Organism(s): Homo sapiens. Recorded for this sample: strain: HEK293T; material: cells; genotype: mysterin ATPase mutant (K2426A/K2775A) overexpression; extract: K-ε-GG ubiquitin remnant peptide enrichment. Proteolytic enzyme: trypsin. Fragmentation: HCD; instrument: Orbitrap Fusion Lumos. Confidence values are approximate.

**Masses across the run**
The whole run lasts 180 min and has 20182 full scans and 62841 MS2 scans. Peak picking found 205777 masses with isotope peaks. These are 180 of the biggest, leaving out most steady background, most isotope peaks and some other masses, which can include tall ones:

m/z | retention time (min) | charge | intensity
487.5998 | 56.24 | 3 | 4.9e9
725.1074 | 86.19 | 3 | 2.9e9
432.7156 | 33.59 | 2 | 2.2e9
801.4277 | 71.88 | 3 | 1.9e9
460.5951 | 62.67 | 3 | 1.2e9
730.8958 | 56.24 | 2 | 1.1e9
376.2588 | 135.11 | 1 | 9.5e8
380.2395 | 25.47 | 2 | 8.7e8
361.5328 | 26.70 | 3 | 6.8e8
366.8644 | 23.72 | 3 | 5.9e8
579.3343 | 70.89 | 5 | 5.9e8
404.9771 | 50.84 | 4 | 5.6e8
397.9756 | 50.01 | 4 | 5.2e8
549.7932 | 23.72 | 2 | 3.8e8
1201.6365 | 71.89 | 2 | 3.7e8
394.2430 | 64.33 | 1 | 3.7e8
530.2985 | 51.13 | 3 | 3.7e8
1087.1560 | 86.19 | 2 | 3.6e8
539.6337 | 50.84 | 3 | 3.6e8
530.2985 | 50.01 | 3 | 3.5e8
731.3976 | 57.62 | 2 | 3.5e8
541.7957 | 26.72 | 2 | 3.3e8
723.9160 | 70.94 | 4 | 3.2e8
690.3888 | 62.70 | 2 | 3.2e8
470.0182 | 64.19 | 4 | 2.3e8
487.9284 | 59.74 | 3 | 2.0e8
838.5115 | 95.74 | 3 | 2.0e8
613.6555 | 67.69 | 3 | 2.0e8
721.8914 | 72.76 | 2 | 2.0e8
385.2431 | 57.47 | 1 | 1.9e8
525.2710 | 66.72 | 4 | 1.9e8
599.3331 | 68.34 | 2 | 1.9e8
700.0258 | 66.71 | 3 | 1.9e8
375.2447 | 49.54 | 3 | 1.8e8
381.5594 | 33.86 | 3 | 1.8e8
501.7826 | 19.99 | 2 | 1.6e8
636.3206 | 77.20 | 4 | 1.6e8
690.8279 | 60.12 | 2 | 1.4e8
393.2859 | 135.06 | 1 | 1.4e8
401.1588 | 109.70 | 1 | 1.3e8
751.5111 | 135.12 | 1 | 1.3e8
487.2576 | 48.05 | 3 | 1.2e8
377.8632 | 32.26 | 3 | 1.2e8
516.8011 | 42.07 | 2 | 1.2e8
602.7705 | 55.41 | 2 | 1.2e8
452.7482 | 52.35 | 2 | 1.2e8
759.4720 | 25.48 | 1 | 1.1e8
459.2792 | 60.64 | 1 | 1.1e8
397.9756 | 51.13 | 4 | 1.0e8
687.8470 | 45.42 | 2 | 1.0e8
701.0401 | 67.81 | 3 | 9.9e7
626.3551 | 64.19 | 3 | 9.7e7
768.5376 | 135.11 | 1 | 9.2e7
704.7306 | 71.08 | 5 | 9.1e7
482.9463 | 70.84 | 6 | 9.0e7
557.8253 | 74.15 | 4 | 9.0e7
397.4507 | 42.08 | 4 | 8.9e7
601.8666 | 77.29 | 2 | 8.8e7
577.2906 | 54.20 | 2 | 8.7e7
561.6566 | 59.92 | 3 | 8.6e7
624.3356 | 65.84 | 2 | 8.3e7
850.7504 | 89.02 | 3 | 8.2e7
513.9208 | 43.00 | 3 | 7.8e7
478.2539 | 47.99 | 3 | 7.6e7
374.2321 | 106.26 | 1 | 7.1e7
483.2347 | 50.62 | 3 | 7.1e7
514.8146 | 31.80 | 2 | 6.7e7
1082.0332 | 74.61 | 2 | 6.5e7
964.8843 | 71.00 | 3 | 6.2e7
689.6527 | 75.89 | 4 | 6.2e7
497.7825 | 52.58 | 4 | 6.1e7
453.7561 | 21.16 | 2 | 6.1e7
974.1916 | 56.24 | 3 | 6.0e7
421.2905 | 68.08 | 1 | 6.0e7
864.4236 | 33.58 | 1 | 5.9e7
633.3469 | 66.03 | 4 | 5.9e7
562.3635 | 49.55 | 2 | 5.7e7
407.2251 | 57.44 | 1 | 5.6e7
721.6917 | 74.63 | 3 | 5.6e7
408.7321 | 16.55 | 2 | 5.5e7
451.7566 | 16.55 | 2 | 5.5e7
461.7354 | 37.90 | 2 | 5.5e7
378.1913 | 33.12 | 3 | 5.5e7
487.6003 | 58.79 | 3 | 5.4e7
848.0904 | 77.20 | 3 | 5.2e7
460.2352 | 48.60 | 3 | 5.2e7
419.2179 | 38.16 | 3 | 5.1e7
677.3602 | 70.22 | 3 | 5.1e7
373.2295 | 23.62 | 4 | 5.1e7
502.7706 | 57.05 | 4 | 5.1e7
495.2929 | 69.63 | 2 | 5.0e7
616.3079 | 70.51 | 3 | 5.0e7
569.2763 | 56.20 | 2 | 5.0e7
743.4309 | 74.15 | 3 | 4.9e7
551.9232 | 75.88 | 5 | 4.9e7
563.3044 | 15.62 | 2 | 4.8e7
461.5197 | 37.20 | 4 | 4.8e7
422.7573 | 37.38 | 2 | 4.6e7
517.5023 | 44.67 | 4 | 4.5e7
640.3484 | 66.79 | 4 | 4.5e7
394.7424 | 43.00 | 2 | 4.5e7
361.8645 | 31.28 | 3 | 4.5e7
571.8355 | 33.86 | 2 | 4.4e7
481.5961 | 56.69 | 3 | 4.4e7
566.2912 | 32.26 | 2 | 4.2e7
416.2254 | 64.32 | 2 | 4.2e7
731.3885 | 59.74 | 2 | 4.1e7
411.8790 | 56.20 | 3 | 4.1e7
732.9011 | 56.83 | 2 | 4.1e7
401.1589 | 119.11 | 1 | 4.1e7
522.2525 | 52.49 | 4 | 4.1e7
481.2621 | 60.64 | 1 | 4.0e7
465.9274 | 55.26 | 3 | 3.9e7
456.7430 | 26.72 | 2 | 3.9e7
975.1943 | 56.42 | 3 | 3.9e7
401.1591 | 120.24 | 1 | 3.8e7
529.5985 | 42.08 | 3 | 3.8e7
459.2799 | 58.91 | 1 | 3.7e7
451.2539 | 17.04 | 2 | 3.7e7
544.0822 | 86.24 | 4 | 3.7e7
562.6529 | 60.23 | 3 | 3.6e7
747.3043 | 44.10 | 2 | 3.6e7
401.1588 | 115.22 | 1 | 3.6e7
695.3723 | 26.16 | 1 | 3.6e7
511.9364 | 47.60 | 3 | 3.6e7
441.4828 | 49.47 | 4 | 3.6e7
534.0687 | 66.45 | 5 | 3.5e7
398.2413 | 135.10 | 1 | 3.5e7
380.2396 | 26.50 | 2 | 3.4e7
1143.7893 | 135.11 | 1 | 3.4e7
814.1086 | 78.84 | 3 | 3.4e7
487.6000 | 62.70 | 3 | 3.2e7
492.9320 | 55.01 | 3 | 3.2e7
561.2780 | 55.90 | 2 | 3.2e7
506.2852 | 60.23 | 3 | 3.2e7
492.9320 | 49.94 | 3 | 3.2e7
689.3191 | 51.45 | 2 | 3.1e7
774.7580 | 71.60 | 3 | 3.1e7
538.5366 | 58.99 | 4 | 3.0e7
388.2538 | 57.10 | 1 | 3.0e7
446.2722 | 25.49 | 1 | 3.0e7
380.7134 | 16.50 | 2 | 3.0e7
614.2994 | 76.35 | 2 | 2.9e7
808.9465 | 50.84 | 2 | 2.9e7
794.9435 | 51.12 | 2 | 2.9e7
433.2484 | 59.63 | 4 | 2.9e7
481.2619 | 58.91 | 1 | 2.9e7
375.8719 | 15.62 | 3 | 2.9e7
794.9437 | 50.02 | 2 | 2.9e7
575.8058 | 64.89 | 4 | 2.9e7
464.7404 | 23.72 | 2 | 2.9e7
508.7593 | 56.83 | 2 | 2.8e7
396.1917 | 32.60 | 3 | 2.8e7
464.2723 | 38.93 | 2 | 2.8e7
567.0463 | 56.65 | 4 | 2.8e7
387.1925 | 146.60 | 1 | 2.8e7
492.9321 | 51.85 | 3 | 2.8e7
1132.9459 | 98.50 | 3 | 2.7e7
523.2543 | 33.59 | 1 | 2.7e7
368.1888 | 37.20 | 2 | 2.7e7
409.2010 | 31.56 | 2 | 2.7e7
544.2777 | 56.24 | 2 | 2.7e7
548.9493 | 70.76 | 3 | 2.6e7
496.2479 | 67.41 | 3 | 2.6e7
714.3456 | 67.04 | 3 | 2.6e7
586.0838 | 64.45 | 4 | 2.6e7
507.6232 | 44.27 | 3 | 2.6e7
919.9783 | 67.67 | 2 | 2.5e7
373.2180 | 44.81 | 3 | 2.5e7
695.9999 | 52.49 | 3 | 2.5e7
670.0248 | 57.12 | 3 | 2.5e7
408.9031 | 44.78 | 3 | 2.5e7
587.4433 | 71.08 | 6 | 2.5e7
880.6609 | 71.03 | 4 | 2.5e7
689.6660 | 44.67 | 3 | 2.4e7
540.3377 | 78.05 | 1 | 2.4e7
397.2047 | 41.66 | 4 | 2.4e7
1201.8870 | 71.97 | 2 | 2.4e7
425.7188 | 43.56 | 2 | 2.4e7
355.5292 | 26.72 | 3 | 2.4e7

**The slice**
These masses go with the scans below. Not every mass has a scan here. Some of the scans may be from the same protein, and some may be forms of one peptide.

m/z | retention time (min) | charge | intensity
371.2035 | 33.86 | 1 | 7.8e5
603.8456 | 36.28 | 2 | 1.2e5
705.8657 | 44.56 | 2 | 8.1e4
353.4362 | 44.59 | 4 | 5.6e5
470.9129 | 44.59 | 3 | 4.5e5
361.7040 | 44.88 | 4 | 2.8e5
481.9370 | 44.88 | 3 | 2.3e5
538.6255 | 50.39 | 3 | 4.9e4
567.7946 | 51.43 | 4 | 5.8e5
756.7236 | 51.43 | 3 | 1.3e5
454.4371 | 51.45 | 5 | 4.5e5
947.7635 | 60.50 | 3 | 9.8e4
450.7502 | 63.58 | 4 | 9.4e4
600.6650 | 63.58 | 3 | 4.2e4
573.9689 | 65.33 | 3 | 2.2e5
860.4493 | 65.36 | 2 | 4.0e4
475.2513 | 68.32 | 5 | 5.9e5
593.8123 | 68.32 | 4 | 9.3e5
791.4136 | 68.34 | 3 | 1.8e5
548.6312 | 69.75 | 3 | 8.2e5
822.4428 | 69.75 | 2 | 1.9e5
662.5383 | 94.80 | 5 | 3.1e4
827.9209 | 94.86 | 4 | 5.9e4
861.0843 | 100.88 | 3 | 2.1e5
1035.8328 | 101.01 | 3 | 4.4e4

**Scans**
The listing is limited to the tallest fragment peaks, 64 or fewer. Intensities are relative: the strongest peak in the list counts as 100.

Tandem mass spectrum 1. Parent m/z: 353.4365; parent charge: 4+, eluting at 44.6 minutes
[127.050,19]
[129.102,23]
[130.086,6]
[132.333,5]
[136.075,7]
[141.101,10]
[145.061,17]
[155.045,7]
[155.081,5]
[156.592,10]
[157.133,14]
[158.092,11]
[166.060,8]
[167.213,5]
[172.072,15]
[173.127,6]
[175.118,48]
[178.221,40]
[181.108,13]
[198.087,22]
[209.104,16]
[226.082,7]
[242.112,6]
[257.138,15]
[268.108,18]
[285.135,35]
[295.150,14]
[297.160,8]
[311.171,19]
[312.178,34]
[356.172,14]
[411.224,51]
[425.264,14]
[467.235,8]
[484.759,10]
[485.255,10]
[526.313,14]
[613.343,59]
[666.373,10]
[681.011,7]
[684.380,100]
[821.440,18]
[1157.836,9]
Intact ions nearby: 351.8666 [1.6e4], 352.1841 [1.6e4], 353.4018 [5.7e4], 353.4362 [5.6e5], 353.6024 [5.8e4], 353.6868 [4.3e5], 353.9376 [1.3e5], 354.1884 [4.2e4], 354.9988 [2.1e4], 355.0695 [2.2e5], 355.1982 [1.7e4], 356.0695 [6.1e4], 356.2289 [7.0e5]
Peak assignments:
* 175.12 = y1
* 312.18 = y2
* 156.59 = y2²⁺
* 425.26 = y3
* 526.31 = y4
* 613.34 = y5
* 684.38 = y6
* 821.44 = y7
* 411.22 = y7²⁺
* 484.76 = y8²⁺
* 145.06 = b2
* 158.09 = y1-NH3
* 295.15 = y2-NH3
* 666.37 = y6-H2O
* 127.05 = b2-H2O
* 172.07 = internal GN
* 181.11 = internal HA-CO
* 209.10 = internal HA
* 257.14 = internal FH-CO
* 285.14 = internal FH
* 356.17 = internal FHA
First choice: SGNALFHASTLHR, probability 99%

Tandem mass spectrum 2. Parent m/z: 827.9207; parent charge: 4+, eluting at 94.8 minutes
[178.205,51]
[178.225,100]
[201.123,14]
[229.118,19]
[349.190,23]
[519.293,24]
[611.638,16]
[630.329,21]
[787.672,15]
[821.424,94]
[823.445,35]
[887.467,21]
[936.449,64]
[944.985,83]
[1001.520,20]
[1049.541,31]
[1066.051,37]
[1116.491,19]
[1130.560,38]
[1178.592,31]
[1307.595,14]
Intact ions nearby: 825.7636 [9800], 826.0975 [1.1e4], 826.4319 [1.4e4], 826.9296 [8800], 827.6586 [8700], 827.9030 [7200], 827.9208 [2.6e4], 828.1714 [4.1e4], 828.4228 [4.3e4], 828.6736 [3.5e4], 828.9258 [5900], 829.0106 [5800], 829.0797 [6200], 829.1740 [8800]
Peak assignments:
* 349.19 = y3
* 821.42 = y7
* 936.45 = y8
* 1049.54 = y9
* 1178.59 = y10
* 1307.60 = y11
* 887.47 = b15²⁺
* 944.99 = b16²⁺
* 630.33 = b16³⁺
* 1001.52 = b17²⁺
* 1066.05 = b18²⁺
* 1130.56 = b19²⁺
* 201.12 = y2-NH3
* 229.12 = internal DI
First choice: KTELGAKAFK[GG]DIDIEDLEELDPDFIMAK, probability 45% or KTELGAK[GG]AFKDIDIEDLEELDPDFIMAK, probability 35% or K[GG]TELGAKAFKDIDIEDLEELDPDFIMAK, probability 5%

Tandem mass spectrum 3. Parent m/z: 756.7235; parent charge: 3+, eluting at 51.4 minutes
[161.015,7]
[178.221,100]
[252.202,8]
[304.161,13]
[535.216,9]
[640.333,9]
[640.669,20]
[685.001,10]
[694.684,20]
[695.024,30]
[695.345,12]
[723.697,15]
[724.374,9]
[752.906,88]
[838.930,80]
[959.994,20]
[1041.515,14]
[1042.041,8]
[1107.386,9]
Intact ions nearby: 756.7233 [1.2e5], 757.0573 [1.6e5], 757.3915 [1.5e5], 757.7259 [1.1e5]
Peak assignments:
* 304.16 = y2
* 752.91 = y12²⁺
* 838.93 = y14²⁺
* 959.99 = y15²⁺
* 640.33 = y15³⁺
* 723.70 = y17³⁺
* 640.67 = y15³⁺ isotope
First choice: VSYK[GG]GDPIVQHRPMLEER, probability 90%

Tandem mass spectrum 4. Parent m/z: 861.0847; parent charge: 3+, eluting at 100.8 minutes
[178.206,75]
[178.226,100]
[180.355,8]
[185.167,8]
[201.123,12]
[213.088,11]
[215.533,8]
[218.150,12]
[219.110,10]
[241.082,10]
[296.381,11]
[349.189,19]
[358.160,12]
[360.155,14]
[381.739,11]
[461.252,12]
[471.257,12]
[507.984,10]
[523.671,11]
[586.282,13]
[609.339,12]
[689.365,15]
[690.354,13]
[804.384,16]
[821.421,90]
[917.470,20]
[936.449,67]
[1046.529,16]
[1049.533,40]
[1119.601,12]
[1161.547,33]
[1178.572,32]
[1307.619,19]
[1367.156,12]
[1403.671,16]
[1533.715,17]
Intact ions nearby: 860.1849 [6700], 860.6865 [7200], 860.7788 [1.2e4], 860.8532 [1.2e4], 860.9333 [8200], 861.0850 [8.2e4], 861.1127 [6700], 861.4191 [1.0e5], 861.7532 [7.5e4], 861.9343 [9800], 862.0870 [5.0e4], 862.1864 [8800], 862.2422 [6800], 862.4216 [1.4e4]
Peak assignments:
* 218.15 = y2
* 349.19 = y3
* 609.34 = y5
* 821.42 = y7
* 936.45 = y8
* 1049.53 = y9
* 1178.57 = y10
* 1307.62 = y11
* 219.11 = b2
* 461.25 = b3
* 689.37 = b5
* 804.38 = b6
* 917.47 = b7
* 1046.53 = b8
* 1161.55 = b9
* 1403.67 = b11
* 201.12 = y2-NH3
* 213.09 = internal DP
* 358.16 = internal DIE
* 360.16 = internal PDF
* 471.26 = internal K[GG]DI
* 586.28 = internal K[GG]DID
First choice: AFK[GG]DIDIEDLEELDPDFIMAK, probability 99%

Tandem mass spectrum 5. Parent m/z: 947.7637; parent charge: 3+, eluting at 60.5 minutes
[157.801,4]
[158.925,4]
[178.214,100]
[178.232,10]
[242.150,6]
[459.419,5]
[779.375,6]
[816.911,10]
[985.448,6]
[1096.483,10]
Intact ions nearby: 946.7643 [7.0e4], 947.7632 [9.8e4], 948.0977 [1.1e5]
Peak assignments:
* 779.38 = y7
* 1096.48 = y10
* 242.15 = b3
First choice: GLAAEDSGGDSK[GG]DLSEVSETTESTDVK, probability 60% or none of these, probability 40%

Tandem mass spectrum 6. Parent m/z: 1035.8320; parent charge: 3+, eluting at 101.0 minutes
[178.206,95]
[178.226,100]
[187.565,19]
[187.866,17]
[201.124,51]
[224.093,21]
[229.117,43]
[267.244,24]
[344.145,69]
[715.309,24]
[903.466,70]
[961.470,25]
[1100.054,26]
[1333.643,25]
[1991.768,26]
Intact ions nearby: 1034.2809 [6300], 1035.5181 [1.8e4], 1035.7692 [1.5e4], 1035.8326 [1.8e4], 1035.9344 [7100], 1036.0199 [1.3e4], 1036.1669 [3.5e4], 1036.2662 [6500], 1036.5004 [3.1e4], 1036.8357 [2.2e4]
Peak assignments:
* 903.47 = y14²⁺
* 229.12 = b2
* 344.15 = b3
* 201.12 = a2
First choice: DIDIEDLEELDPDFIM[Oxidation]AKQVEQLEK[GG], probability 30% or DIDIEDLEELDPDFIM[Oxidation]AK[GG]QVEQLEK, probability 30% or none of these, probability 40%

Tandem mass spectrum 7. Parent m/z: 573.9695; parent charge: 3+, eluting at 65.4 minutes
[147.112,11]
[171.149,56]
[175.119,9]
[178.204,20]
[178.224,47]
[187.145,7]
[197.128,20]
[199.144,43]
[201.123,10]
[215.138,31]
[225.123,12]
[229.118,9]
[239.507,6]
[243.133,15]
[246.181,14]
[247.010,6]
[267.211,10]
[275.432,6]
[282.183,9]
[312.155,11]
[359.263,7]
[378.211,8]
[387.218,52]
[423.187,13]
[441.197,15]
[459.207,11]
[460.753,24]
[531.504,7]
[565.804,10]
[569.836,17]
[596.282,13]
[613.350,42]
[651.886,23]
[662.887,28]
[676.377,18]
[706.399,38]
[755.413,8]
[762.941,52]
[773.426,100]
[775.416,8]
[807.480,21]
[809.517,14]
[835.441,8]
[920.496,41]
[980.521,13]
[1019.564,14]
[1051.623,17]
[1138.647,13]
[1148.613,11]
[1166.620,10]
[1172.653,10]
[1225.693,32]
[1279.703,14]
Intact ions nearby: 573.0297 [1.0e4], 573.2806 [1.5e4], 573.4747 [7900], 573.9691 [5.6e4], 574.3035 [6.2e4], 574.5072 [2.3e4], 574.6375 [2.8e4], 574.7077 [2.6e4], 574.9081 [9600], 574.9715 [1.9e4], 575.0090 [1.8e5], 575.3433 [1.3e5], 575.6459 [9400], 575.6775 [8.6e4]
Peak assignments:
* 175.12 = y1
* 676.38 = y5
* 773.43 = y6
* 387.22 = y6²⁺
* 920.50 = y7
* 460.75 = y7²⁺
* 1019.56 = y8
* 1148.61 = y9
* 243.13 = b2
* 459.21 = b4
* 755.41 = y6-H2O
* 378.21 = y6-H2O²⁺
* 565.80 = y9-H2O²⁺
* 225.12 = b2-H2O
* 441.20 = b4-H2O
* 215.14 = a2
First choice: ELDTIEVFPTK[GG]SAR, probability 99%

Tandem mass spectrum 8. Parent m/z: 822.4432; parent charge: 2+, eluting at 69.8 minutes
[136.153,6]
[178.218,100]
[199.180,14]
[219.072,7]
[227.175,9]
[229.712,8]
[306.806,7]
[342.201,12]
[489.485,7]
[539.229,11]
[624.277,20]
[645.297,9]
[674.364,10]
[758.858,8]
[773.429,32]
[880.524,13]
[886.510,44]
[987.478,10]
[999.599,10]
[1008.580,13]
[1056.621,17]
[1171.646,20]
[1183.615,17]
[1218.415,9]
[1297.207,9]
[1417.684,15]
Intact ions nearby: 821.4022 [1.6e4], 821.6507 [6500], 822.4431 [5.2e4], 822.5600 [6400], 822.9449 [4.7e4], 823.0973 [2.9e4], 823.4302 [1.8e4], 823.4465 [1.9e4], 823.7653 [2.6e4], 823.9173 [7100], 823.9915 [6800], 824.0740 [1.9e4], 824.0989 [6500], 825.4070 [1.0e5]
Peak assignments:
* 674.36 = y4
* 773.43 = y5
* 886.51 = y6
* 999.60 = y7
* 1056.62 = y8
* 1171.65 = y9
* 1417.68 = y11
* 227.18 = b2
* 342.20 = b3
* 645.30 = b6
* 199.18 = a2
First choice: LLDMDGIIVEK[GG]QR, probability 99%

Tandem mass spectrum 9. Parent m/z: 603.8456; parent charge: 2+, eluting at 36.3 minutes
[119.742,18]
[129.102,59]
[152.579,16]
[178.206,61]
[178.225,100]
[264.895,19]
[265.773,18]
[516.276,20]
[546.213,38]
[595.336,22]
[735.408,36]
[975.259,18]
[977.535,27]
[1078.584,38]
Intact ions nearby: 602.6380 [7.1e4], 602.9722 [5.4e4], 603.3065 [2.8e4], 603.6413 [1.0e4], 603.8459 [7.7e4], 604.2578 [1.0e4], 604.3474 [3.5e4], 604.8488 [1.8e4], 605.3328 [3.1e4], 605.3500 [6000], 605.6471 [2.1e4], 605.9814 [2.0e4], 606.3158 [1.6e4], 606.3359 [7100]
Peak assignments:
* 735.41 = y6
* 977.54 = y8
* 1078.58 = y9
* 129.10 = y1-H2O
* 595.34 = prec-NH3²⁺
First choice: KTELGAK[GG]AFK, probability 80% or KTELGAKAFK[GG], probability 10%

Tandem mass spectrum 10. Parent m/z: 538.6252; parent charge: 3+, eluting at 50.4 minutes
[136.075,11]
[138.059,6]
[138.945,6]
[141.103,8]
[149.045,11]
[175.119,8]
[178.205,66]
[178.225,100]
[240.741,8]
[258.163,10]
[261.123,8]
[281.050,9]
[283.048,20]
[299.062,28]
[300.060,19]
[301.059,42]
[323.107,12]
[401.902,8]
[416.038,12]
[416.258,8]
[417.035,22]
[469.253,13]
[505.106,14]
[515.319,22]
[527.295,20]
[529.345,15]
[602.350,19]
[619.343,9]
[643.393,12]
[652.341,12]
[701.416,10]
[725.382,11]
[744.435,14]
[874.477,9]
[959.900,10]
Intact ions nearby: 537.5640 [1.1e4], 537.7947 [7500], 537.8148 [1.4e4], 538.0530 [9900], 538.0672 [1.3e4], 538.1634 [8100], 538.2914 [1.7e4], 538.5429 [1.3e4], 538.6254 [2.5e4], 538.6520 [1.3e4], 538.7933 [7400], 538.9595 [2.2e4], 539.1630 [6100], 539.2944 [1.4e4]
Peak assignments:
* 175.12 = y1
* 416.26 = y3
* 529.35 = y4
* 643.39 = y5
* 744.44 = y6
First choice: QK[GG]QLEETNLQLR, probability 90%

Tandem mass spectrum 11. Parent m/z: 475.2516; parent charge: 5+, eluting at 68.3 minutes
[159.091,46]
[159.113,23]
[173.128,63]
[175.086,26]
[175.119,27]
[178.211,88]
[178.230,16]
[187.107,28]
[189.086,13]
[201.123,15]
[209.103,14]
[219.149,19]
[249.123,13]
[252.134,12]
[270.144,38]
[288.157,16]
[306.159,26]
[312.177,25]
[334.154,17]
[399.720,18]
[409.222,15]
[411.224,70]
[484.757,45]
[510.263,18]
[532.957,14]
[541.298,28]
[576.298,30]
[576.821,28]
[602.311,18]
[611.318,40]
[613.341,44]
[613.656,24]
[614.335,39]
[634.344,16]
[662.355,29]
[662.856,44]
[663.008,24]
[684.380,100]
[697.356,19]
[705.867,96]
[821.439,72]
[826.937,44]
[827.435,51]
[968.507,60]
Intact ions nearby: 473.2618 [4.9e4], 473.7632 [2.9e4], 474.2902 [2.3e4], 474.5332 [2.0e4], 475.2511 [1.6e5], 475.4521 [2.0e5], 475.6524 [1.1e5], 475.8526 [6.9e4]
Relative to scan 1, this peptide measures about 961.50 Da heavier. The peaks in common include that scan's y1, y2, y5, y6, y7, y7²⁺ and y8²⁺.
Peak assignments:
* 175.12 = y1
* 312.18 = y2
* 613.34 = y5
* 684.38 = y6
* 821.44 = y7
* 411.22 = y7²⁺
* 968.51 = y8
* 484.76 = y8²⁺
* 541.30 = y9²⁺
* 576.82 = y10²⁺
* 662.36 = y12²⁺
* 705.87 = y13²⁺
* 826.94 = y14²⁺
* 613.66 = y15³⁺
* 187.11 = b2
* 288.16 = b3
* 697.36 = y13-NH3²⁺
* 270.14 = b3-H2O
* 159.11 = a2
* 173.13 = internal TV-CO
* 189.09 = internal ST
* 201.12 = internal TV
* 209.10 = internal HA
* 306.16 = internal FW-CO
* 334.15 = internal FW
* 576.30 = internal FWK[GG]
* 159.09 = imm. W
* 662.86 = y12²⁺ isotope
* 827.44 = y14²⁺ isotope
First choice: VSTVFWK[GG]SGNALFHASTLHR, probability 99%

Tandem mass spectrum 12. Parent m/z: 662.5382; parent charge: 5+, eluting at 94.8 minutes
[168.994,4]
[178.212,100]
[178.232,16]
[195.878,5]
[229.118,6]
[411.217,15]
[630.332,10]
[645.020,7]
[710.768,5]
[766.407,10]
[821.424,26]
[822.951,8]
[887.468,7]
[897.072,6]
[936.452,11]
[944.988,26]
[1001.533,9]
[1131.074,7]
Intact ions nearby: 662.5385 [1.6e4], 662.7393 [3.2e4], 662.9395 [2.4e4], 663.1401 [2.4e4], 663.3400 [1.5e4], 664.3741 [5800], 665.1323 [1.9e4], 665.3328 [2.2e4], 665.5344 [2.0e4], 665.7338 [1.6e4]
Peak assignments:
* 821.42 = y7
* 411.22 = y7²⁺
* 936.45 = y8
* 766.41 = b13²⁺
* 822.95 = b14²⁺
* 887.47 = b15²⁺
* 944.99 = b16²⁺
* 630.33 = b16³⁺
* 1001.53 = b17²⁺
* 229.12 = internal DI
First choice: KTELGAKAFK[GG]DIDIEDLEELDPDFIMAK, probability 35% or KTELGAK[GG]AFKDIDIEDLEELDPDFIMAK, probability 30% or K[GG]TELGAKAFKDIDIEDLEELDPDFIMAK, probability 25%

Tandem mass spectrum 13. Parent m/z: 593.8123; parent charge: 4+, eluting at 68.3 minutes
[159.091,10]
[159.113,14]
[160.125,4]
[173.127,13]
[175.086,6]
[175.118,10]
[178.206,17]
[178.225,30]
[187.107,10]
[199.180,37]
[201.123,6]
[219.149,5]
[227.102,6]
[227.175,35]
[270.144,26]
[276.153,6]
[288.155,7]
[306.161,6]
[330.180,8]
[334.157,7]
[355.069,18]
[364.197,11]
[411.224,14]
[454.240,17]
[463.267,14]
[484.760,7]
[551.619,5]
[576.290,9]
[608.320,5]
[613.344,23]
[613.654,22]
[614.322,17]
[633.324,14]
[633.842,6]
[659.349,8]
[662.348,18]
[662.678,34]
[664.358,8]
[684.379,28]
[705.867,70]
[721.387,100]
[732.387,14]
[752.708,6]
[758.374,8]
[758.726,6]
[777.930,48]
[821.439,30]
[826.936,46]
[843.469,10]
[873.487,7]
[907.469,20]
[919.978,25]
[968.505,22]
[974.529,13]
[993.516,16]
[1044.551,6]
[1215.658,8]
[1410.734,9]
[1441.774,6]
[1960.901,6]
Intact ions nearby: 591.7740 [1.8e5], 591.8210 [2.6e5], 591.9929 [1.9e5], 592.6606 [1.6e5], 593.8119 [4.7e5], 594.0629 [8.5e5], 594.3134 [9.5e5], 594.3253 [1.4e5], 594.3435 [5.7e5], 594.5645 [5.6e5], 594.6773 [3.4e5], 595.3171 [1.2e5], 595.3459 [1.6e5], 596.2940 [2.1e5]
Same neutral mass as scan 11, at another charge and at about the same time. The peaks in common include scan 11's y7, y7²⁺, y8, y8²⁺, y12²⁺, y13²⁺, y14²⁺ and y15³⁺.
Peak assignments:
* 175.12 = y1
* 613.34 = y5
* 684.38 = y6
* 821.44 = y7
* 411.22 = y7²⁺
* 968.51 = y8
* 484.76 = y8²⁺
* 633.84 = y11²⁺
* 662.35 = y12²⁺
* 1410.73 = y13
* 705.87 = y13²⁺
* 826.94 = y14²⁺
* 551.62 = y14³⁺
* 919.98 = y15²⁺
* 613.65 = y15³⁺
* 993.52 = y16²⁺
* 662.68 = y16³⁺
* 187.11 = b2
* 288.16 = b3
* 270.14 = b3-H2O
* 159.11 = a2
* 173.13 = internal TV-CO
* 201.12 = internal TV
* 306.16 = internal FW-CO
* 330.18 = internal K[GG]S
* 334.16 = internal FW
* 576.29 = internal FWK[GG]
* 159.09 = imm. W
First choice: VSTVFWK[GG]SGNALFHASTLHR, probability 99%

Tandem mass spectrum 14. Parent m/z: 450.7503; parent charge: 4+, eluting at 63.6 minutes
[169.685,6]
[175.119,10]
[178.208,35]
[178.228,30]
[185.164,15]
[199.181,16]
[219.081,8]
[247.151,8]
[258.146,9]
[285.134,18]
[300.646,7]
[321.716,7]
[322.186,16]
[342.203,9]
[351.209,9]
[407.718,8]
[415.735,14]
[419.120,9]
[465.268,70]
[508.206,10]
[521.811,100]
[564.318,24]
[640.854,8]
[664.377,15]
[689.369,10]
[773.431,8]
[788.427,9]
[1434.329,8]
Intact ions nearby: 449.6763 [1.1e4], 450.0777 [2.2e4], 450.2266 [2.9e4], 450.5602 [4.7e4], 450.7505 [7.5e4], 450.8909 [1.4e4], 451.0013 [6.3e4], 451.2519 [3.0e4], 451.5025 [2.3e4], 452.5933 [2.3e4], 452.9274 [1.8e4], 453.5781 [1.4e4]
Peak assignments:
* 175.12 = y1
* 351.21 = y4²⁺
* 415.74 = y5²⁺
* 465.27 = y6²⁺
* 521.81 = y7²⁺
* 664.38 = y10²⁺
* 342.20 = b3
* 199.18 = a2
First choice: LLDMDGIIVEK[GG]QRR, probability 99%

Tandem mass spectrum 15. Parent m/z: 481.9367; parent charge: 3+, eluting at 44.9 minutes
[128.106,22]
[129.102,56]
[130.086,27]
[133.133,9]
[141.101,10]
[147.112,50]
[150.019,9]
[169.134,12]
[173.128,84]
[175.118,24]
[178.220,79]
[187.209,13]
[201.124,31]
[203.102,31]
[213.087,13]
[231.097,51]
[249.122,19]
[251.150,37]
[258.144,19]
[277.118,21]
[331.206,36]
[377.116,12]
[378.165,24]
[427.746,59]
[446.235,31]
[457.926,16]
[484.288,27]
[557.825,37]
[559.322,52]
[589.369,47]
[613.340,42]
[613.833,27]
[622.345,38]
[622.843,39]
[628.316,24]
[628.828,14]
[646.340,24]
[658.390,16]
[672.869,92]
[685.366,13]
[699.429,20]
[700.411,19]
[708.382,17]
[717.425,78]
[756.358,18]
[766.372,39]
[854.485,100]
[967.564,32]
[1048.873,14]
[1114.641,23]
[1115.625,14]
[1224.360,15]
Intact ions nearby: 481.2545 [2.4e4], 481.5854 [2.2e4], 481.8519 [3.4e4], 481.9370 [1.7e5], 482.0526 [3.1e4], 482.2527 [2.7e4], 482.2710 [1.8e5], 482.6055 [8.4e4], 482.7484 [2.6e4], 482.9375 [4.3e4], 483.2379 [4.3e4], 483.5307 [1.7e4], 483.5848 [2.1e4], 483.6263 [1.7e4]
Peak assignments:
* 147.11 = y1
* 589.37 = y4
* 717.43 = y5
* 854.49 = y6
* 427.75 = y6²⁺
* 967.56 = y7
* 484.29 = y7²⁺
* 1114.64 = y8
* 557.83 = y8²⁺
* 622.35 = y9²⁺
* 672.87 = y10²⁺
* 201.12 = b2
* 129.10 = y1-H2O
* 130.09 = y1-NH3
* 613.34 = y9-H2O²⁺
* 613.83 = y9-NH3²⁺
* 173.13 = a2
* 203.10 = internal TE-CO
* 213.09 = internal TE-H2O
* 231.10 = internal TE
* 249.12 = internal EF-CO
* 251.15 = internal LH
* 277.12 = internal EF
* 378.17 = internal TEF
* 622.84 = y9²⁺ isotope
First choice: VTEFLHQSK[GG]LK, probability 99%

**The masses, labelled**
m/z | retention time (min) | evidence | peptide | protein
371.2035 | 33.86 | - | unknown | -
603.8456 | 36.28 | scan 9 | KTELGAK[GG]AFK (site uncertain) | EIF3A
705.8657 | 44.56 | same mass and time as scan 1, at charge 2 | SGNALFHASTLHR | EIF3A
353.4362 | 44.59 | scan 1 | SGNALFHASTLHR | EIF3A
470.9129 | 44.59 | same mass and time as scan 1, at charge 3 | SGNALFHASTLHR | EIF3A
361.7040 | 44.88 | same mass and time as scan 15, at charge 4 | VTEFLHQSK[GG]LK | PIBF1
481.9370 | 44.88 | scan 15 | VTEFLHQSK[GG]LK | PIBF1
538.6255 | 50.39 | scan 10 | QK[GG]QLEETNLQLR | PIBF1
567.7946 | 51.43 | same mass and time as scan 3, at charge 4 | VSYK[GG]GDPIVQHRPMLEER | STAT3
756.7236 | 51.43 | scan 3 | VSYK[GG]GDPIVQHRPMLEER | STAT3
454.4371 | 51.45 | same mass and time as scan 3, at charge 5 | VSYK[GG]GDPIVQHRPMLEER | STAT3
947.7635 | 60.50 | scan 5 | GLAAEDSGGDSK[GG]DLSEVSETTESTDVK (uncertain) | NAA10, if the peptide is right
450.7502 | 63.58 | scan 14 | LLDMDGIIVEK[GG]QRR | EIF3A
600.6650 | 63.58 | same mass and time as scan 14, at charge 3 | LLDMDGIIVEK[GG]QRR | EIF3A
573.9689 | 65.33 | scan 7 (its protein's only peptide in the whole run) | ELDTIEVFPTK[GG]SAR | ABHD17A (rests on one peptide)
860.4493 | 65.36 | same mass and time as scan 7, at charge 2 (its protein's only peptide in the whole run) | ELDTIEVFPTK[GG]SAR | ABHD17A (rests on one peptide)
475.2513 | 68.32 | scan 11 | VSTVFWK[GG]SGNALFHASTLHR | EIF3A
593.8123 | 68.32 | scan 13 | VSTVFWK[GG]SGNALFHASTLHR | EIF3A
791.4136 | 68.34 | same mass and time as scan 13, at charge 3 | VSTVFWK[GG]SGNALFHASTLHR | EIF3A
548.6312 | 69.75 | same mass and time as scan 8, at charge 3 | LLDMDGIIVEK[GG]QR | EIF3A
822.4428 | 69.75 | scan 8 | LLDMDGIIVEK[GG]QR | EIF3A
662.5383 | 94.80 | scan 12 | KTELGAKAFK[GG]DIDIEDLEELDPDFIMAK (site uncertain) | EIF3A
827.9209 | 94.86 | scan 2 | KTELGAKAFK[GG]DIDIEDLEELDPDFIMAK (site uncertain) | EIF3A
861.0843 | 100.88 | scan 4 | AFK[GG]DIDIEDLEELDPDFIMAK | EIF3A
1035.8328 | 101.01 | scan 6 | DIDIEDLEELDPDFIM[Oxidation]AKQVEQLEK[GG] (only a guess) | EIF3A, if the peptide is right

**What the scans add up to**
- Scans 1, 2, 4, 8, 9, 11, 12, 13 and 14: 7 peptides of Eukaryotic translation initiation factor 3 subunit A (EIF3A, Q14152). These scans cover residues 279-298, 341-354 and 645-672 of its 1382 residues. Scan 6 may belong here too.
- Scans 10 and 15: 2 peptides of Progesterone-induced-blocking factor 1 (PIBF1, Q8WXW3). These scans cover residues 135-146 and 453-463 of its 757 residues.